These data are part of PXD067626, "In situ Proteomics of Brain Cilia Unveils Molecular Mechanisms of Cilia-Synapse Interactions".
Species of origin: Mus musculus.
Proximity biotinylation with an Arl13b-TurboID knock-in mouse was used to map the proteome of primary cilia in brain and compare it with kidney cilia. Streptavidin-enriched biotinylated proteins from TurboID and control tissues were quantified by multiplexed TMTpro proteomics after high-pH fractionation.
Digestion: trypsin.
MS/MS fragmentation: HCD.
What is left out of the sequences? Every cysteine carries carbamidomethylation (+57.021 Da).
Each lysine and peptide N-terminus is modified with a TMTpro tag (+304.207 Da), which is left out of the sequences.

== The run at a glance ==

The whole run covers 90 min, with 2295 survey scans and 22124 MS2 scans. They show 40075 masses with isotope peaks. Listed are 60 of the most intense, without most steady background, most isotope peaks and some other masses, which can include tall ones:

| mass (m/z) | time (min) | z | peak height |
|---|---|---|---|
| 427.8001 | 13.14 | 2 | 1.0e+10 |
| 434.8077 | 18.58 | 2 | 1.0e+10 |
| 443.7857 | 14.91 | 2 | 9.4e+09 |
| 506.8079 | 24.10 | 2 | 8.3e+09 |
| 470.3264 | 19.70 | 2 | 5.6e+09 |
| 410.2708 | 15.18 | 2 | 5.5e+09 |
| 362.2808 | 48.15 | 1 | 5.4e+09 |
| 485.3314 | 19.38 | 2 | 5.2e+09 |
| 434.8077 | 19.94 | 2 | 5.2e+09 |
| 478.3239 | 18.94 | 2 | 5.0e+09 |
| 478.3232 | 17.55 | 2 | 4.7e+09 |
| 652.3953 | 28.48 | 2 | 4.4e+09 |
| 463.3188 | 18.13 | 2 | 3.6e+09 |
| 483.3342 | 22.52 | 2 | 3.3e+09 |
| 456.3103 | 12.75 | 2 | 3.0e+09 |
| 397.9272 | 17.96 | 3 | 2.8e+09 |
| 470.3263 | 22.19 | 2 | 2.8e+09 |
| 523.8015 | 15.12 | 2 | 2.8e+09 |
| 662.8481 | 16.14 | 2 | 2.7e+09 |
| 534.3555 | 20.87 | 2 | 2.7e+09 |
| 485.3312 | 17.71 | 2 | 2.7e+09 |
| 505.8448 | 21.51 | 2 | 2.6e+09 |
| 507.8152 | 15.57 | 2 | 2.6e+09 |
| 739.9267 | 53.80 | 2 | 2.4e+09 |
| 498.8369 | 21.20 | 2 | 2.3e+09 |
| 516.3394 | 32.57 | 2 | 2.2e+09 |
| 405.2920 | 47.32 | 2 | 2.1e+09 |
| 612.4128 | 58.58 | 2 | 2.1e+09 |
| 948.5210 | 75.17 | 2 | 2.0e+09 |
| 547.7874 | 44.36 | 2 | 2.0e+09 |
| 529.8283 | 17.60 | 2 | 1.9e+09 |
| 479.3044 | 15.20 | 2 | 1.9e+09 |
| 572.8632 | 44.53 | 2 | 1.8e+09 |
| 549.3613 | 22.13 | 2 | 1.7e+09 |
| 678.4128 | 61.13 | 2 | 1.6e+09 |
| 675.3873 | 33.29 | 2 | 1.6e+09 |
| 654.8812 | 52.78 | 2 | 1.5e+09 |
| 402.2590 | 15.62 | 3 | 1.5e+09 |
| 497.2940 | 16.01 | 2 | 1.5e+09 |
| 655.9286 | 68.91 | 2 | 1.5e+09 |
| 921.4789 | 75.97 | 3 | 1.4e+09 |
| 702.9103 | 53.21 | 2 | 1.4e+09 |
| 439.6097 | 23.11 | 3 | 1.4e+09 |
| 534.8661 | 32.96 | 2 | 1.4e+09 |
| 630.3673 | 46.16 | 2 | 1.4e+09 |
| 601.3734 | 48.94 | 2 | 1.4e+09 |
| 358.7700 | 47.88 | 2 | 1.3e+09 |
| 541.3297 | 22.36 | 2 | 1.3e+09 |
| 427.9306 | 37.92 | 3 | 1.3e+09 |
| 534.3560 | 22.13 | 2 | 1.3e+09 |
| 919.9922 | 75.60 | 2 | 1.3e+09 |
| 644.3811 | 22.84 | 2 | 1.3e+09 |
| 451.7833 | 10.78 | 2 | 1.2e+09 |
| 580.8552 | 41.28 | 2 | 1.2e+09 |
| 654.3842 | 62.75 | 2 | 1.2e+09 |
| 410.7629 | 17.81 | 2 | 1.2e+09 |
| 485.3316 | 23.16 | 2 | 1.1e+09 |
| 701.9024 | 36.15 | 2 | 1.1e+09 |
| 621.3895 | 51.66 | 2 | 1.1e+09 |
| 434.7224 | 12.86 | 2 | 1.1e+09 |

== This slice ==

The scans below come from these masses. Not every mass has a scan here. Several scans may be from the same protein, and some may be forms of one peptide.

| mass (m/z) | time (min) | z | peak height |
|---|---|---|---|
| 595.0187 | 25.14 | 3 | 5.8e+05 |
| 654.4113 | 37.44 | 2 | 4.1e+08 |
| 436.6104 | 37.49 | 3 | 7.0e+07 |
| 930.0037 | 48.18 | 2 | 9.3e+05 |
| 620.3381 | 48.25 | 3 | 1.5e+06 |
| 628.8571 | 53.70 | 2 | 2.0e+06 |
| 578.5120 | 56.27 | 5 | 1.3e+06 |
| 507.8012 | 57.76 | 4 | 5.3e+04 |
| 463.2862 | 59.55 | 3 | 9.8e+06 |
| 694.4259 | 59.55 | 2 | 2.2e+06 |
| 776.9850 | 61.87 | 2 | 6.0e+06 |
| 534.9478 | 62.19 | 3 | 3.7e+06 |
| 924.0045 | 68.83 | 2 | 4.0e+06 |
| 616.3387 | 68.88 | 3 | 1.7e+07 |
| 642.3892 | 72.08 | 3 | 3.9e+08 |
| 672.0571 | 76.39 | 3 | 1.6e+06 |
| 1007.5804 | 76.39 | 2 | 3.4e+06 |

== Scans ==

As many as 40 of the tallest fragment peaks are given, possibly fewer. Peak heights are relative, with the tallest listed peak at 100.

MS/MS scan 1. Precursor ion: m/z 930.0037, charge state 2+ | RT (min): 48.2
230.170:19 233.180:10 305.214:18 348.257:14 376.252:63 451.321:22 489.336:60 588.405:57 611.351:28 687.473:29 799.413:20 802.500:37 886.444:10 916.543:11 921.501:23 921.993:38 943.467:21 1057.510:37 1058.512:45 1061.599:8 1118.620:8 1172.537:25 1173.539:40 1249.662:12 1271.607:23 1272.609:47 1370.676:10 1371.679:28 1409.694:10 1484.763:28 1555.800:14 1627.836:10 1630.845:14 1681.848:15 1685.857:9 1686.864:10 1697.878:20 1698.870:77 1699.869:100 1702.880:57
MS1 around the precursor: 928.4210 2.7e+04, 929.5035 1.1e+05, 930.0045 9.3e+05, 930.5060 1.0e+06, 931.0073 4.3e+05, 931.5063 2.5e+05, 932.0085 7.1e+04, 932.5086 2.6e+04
Peaks accounted for: 451.321 y1 +K; 611.351 y2 +C; 799.413 y4 +GM; 886.444 y5 +S; 943.467 y6 +G; 1057.510 y7 +N; 1172.537 y8 +D; 1271.607 y9 +V; 1370.676 y10 +V; 376.252 b1 +A; 489.336 b2 +L; 588.405 b3 +V; 687.473 b4 +V; 802.500 b5 +D; 916.543 b6 +N; 348.257 a1; 305.214 tag ion; 1058.512 y7 isotope
Rank 1: ALVVDNGSGMCK, 99%
Protein: Actin, cytoplasmic 1 (Actb, P60710) (or a close relative)

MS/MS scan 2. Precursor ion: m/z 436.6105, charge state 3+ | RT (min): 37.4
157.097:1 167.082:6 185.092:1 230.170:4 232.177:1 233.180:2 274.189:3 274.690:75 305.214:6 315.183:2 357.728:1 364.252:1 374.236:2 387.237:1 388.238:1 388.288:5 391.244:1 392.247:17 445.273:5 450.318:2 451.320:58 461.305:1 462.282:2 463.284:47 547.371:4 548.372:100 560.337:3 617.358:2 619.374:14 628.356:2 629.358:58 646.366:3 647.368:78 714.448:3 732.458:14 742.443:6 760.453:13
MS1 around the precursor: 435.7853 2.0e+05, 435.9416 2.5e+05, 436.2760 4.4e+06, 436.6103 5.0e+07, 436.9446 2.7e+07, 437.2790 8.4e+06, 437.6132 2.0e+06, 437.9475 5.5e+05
Peaks accounted for: 451.320 y1 +K; 548.372 y2 +P; 274.690 y2^2+; 392.247 b1 +S; 463.284 b2 +A; 560.337 b3 +P; 647.368 b4 +S; 760.453 b5 +I; 445.273 b2-H2O; 629.358 b4-H2O; 742.443 b5-H2O; 364.252 a1; 619.374 a4; 732.458 a5; 157.097 internal PS-CO; 167.082 internal PS-H2O; 185.092 internal PS; 305.214 tag ion
Rank 1: SAPSIPK, 99%
Protein: Malate dehydrogenase, cytoplasmic (Mdh1, P14152)

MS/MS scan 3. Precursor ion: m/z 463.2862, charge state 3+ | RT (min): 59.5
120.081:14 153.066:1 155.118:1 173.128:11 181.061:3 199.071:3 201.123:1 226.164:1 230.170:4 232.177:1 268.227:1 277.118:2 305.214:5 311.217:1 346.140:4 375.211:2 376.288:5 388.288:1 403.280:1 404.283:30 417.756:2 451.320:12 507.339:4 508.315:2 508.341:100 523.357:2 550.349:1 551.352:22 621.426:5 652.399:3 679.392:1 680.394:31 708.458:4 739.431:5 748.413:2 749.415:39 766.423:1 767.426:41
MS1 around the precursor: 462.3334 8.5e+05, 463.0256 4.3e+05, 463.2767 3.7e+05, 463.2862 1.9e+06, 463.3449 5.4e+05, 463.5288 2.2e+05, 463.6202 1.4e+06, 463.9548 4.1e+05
Peaks accounted for: 451.320 y1 +K; 226.164 y1^2+; 508.341 y2 +G; 621.426 y3 +I; 311.217 y3^2+; 708.458 y4 +S; 404.283 b1 +V; 551.352 b2 +F; 680.394 b3 +E; 767.426 b4 +S; 749.415 b4-H2O; 376.288 a1; 523.357 a2; 652.399 a3; 739.431 a4; 173.128 internal SI-CO; 201.123 internal SI; 277.118 internal FE; 120.081 imm F; 305.214 tag ion
Rank 1: VFESIGK, 99%
Protein: Prohibitin 1 (Phb1, P67778)

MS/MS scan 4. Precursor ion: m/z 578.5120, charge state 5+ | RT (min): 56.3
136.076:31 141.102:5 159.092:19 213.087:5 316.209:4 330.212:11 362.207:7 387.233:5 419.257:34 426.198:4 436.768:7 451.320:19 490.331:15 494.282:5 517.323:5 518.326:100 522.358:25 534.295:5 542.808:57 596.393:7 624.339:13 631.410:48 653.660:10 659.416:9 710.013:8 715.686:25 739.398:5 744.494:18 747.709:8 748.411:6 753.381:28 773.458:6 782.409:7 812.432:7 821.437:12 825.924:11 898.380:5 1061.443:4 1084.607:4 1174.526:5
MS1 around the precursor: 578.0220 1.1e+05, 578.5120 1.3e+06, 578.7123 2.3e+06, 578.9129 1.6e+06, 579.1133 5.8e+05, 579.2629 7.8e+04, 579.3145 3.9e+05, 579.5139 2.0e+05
Peaks accounted for: 451.320 y1 +K; 522.358 y2 +A; 659.416 y3 +H; 330.212 y3^2+; 773.458 y4 +N; 387.233 y4^2+; 436.768 y5^2+ +V; 494.282 y6^2+ +D; 1084.607 y7 +P; 542.808 y7^2+; 362.207 y7^3+; 624.339 y8^2+ +Y; 782.409 y11^2+ +STQ; 825.924 y12^2+ +S; 653.660 y15^3+ +GNH; 715.686 y16^3+ +W; 753.381 y17^3+ +I; 419.257 b1 +N; 518.326 b2 +V; 631.410 b3 +I; 744.494 b4 +I; 821.437 b12^2+; 534.295 y7-NH3^2+; 812.432 b12-H2O^2+; 490.331 a2; 213.087 internal PD; 426.198 internal PDVN; 136.076 imm Y; 159.092 imm W
Rank 1: NVIIWGNHSSTQYPDVNHAK, 99%
Protein: Malate dehydrogenase, cytoplasmic (Mdh1, P14152)

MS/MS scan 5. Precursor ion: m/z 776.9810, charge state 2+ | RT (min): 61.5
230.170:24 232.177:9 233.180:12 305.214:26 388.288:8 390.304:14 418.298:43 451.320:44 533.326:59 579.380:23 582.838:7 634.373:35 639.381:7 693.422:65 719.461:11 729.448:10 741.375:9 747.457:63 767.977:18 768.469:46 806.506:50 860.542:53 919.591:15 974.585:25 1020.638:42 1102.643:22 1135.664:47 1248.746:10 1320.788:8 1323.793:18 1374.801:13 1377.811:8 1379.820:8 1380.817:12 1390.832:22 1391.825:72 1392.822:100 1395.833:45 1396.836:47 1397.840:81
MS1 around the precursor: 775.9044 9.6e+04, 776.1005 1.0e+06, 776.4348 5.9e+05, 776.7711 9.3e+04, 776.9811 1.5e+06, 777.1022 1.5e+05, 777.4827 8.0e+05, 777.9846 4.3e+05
Peaks accounted for: 451.320 y1 +K; 579.380 y2 +Q; 693.422 y3 +N; 806.506 y4 +I; 919.591 y5 +I; 1020.638 y6 +T; 1135.664 y7 +D; 418.298 b1 +I; 533.326 b2 +D; 634.373 b3 +T; 747.457 b4 +I; 860.542 b5 +I; 974.585 b6 +N; 1102.643 b7 +Q; 729.448 b4-H2O; 390.304 a1; 719.461 a4; 767.977 p-H2O^2+; 768.469 p-NH3^2+; 305.214 tag ion
Rank 1: IDTIINQK, 85%; or IDTILNQK, 10%
The sequence fits with Ile and with Leu.
Protein: ATP synthase F(1) complex subunit alpha, mitochondrial (Atp5f1a, Q03265)

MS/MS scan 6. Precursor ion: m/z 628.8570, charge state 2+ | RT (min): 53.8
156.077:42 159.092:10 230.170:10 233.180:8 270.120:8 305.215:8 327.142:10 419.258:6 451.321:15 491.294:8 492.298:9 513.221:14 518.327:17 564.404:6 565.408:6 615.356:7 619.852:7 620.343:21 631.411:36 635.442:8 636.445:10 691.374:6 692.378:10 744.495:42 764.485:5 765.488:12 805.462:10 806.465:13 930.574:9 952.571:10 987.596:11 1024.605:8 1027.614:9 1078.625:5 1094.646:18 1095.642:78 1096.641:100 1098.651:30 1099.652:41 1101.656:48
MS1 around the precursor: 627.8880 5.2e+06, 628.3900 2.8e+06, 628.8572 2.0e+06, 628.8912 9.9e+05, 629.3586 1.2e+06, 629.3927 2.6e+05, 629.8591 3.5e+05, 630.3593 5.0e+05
Compared with scan 4, the neutral mass is about 1631.82 Da lighter. Shared peaks include scan 4's b1, b2, b3 and b4.
Peaks accounted for: 156.077 y1 +H; 270.120 y2 +N; 327.142 y3 +G; 513.221 y4 +W; 419.258 b1 +N; 518.327 b2 +V; 631.411 b3 +I; 744.495 b4 +I; 930.574 b5 +W; 987.596 b6 +G; 619.852 p-H2O^2+; 620.343 p-NH3^2+; 159.092 imm W; 305.215 tag ion
Rank 1: NVIIWGNH, 99%
Protein: Malate dehydrogenase, cytoplasmic (Mdh1, P14152)

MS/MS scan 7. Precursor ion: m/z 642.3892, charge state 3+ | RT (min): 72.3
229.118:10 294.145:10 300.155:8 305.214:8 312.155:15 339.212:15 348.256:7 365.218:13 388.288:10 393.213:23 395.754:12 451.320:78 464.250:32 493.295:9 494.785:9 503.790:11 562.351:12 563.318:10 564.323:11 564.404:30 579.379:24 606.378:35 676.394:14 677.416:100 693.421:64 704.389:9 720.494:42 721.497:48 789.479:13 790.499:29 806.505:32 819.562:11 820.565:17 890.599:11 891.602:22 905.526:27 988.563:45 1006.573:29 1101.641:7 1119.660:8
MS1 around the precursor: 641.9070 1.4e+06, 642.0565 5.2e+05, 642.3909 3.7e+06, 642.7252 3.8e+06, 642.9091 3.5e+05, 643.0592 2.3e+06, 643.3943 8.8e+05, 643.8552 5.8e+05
Relative to scan 5, this peptide measures about 372.20 Da heavier. Shared peaks include that scan's y1, y2, y3 and y4. Moved by the same mass: scan 5's b1 to 790.499 (b5 here), b2 to 905.526 (b6 here), b3 to 1006.573 (b7 here), b4 to 1119.660 (b8 here).
Peaks accounted for: 451.320 y1 +K; 579.379 y2 +Q; 693.421 y3 +N; 806.505 y4 +I; 493.295 b2 +TS; 606.378 b3 +I; 677.416 b4 +A; 790.499 b5 +I; 905.526 b6 +D; 1006.573 b7 +T; 1119.660 b8 +I; 562.351 y2-NH3; 676.394 y3-NH3; 789.479 y4-NH3; 988.563 b7-H2O; 1101.641 b8-H2O; 229.118 internal ID; 300.155 internal AID; 305.214 tag ion
Rank 1: TSIAIDTIINQK, 99%
Protein: ATP synthase F(1) complex subunit alpha, mitochondrial (Atp5f1a, Q03265)

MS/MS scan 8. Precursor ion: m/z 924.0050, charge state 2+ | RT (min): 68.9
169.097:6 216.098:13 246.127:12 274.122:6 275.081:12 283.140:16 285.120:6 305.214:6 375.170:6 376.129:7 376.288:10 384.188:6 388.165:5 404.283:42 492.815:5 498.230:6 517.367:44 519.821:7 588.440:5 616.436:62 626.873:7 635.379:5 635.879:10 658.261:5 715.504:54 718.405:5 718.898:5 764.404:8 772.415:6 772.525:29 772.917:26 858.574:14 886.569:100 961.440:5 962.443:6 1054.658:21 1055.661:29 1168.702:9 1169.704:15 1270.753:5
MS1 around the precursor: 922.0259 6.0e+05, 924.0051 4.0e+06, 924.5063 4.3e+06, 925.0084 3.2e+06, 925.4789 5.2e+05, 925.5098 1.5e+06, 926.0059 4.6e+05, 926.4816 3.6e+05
Peaks accounted for: 961.440 y9; 404.283 b1 +V; 517.367 b2 +I; 616.436 b3 +V; 715.504 b4 +V; 772.525 b5 +G; 886.569 b6 +N; 1054.658 b8 +PA; 1168.702 b9 +N; 376.288 a1; 588.440 a3; 858.574 a6; 169.097 internal PA; 216.098 internal NT; 246.127 internal CL-CO; 274.122 internal CL; 275.081 internal NC; 283.140 internal NPA; 375.170 internal CLT; 376.129 internal TNC; 384.188 internal PANT; 388.165 internal NCL; 498.230 internal PANTN; 658.261 internal PANTNC; 305.214 tag ion; 962.443 y9 isotope
Rank 1: VIVVGNPANTNCLTA, 99%
Protein: Malate dehydrogenase, cytoplasmic (Mdh1, P14152)

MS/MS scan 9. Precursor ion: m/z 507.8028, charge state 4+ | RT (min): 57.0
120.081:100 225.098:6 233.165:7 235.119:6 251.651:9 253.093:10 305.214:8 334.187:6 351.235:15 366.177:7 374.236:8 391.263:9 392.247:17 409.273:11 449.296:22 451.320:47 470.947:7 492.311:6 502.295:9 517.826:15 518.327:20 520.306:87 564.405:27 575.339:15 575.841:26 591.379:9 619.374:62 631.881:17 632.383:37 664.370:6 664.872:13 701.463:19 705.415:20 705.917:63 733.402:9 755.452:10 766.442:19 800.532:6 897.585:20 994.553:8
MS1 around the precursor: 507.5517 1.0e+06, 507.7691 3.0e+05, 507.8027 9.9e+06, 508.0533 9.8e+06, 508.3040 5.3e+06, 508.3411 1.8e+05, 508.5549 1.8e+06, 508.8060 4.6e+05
Peaks accounted for: 451.320 y1 +K; 564.405 y2 +L; 701.463 y3 +H; 351.235 y3^2+; 800.532 y4 +V; 897.585 y5 +P; 449.296 y5^2+; 517.826 y6^2+ +H; 575.339 y7^2+ +D; 631.881 y8^2+ +I; 705.415 y9^2+ +F; 392.247 b1 +S; 520.306 b2 +Q; 619.374 b3 +V; 766.442 b4 +F; 994.553 b6 +ID; 664.370 b9^2+ +HPV; 502.295 b2-H2O; 492.311 a2; 591.379 a3; 225.098 internal DH-CO; 235.119 internal HP; 253.093 internal DH; 334.187 internal HPV; 366.177 internal IDH; 120.081 imm F; 305.214 tag ion
Rank 1: SQVFIDHPVHLK, 99%
Protein: Teneurin-4 (Tenm4, Q3UHK6)

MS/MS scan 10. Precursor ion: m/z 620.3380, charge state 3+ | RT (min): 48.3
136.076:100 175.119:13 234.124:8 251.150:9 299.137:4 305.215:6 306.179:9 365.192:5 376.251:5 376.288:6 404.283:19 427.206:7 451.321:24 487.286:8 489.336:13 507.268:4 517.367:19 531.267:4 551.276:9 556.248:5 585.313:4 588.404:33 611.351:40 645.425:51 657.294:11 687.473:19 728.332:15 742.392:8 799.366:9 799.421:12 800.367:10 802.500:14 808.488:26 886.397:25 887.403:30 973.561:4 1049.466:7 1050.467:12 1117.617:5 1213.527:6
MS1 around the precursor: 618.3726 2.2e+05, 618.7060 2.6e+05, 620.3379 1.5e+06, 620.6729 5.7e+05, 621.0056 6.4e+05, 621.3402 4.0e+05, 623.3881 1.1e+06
Same neutral mass as scan 1, at another charge and at about the same time. The peaks in common include that scan's b1, b2, b3, b4, b5, y1 and y2.
Peaks accounted for: 451.321 y1 +K; 611.351 y2 +C; 306.179 y2^2+; 742.392 y3 +M; 376.251 b1 +A; 489.336 b2 +L; 588.404 b3 +V; 687.473 b4 +V; 802.500 b5 +D; 973.561 b7 +NG; 1117.617 b9 +SG; 305.215 tag ion
Rank 1: ALVVDNGSGMCK, 99%
Protein: Actin, cytoplasmic 1 (Actb, P60710) (or a close relative)

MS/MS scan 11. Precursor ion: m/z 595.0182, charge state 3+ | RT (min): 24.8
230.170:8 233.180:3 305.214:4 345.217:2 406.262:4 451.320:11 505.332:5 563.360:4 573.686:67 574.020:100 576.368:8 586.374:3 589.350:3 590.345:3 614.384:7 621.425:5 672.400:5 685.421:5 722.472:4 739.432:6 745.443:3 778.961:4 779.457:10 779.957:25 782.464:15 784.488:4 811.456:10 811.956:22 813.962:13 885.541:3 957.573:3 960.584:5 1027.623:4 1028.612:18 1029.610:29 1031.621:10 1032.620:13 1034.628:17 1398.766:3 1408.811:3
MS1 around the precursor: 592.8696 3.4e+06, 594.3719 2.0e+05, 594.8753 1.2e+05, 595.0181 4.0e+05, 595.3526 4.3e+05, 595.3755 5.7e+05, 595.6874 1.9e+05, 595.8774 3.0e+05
Peaks accounted for: 451.320 y1 +K; 621.425 y3 +GI; 722.472 y4 +T; 345.217 b3^2+ +VRE; 672.400 b3-NH3; 573.686 p-CH4SO^3+; 589.350 p-NH3^3+; 305.214 tag ion; 574.020 p-CH4SO^3+ isotope
Rank 1: VREPM[+15.9949]QTGIK, 75%
Protein: ATP synthase F(1) complex subunit alpha, mitochondrial (Atp5f1a, Q03265), if the peptide is right

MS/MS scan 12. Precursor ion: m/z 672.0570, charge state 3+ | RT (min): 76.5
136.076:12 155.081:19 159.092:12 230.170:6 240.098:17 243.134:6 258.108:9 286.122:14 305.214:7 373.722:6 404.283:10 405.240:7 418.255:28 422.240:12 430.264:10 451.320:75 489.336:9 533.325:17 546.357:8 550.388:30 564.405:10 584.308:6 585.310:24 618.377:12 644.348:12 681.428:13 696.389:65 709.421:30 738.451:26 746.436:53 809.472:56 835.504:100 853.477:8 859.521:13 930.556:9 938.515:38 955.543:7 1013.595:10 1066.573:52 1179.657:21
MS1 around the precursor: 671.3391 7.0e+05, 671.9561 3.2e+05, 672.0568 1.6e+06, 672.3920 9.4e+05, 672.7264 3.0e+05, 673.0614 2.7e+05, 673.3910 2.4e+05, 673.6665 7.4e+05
Peaks accounted for: 451.320 y1 +K; 550.388 y2 +V; 681.428 y3 +M; 738.451 y4 +G; 835.504 y5 +P; 418.255 y5^2+; 404.283 b1 +V; 533.325 b2 +E; 696.389 b3 +Y; 809.472 b4 +L; 938.515 b5 +E; 1066.573 b6 +Q; 1179.657 b7 +L; 155.081 internal PG; 240.098 internal EQ-H2O; 243.134 internal LE; 258.108 internal EQ; 286.122 internal PGM; 136.076 imm Y; 305.214 tag ion
Rank 1: VEYLEQLPGMVK, 99%
Protein: Glutathione S-transferase Mu 4 (Gstm4, Q8R5I6)

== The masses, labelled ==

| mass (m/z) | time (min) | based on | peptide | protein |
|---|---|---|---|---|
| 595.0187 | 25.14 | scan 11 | VREPM[+15.9949]QTGIK (uncertain) | Atp5f1a, if the peptide is right |
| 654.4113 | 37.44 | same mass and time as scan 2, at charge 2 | SAPSIPK | Mdh1 |
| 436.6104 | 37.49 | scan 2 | SAPSIPK | Mdh1 |
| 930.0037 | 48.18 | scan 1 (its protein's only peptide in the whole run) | ALVVDNGSGMCK | Actb (or a close relative) (rests on one peptide) |
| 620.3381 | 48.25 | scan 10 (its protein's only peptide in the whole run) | ALVVDNGSGMCK | Actb (or a close relative) (rests on one peptide) |
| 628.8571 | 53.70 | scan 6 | NVIIWGNH | Mdh1 |
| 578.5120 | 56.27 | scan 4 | NVIIWGNHSSTQYPDVNHAK | Mdh1 |
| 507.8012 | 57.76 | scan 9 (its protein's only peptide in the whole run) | SQVFIDHPVHLK | Tenm4 (rests on one peptide) |
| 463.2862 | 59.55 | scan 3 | VFESIGK | Phb1 |
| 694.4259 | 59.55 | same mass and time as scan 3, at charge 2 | VFESIGK | Phb1 |
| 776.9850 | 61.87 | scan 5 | IDTIINQK | Atp5f1a |
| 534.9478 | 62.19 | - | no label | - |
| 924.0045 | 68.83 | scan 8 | VIVVGNPANTNCLTA | Mdh1 |
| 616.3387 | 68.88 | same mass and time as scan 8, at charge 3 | VIVVGNPANTNCLTA | Mdh1 |
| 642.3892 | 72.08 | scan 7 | TSIAIDTIINQK | Atp5f1a |
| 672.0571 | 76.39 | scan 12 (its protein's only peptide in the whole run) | VEYLEQLPGMVK | Gstm4 (rests on one peptide) |
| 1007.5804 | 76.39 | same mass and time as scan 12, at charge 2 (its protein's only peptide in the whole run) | VEYLEQLPGMVK | Gstm4 (rests on one peptide) |

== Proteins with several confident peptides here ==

- Scans 2, 4, 6 and 8: 4 peptides of Malate dehydrogenase, cytoplasmic (Mdh1, P14152). These scans cover residues 126-140, 143-149 and 180-199 of its 334 residues.
- Scans 5 and 7: 2 peptides of ATP synthase F(1) complex subunit alpha, mitochondrial (Atp5f1a, Q03265). These scans cover residues 219-230 of its 553 residues. Scan 11 may belong here too.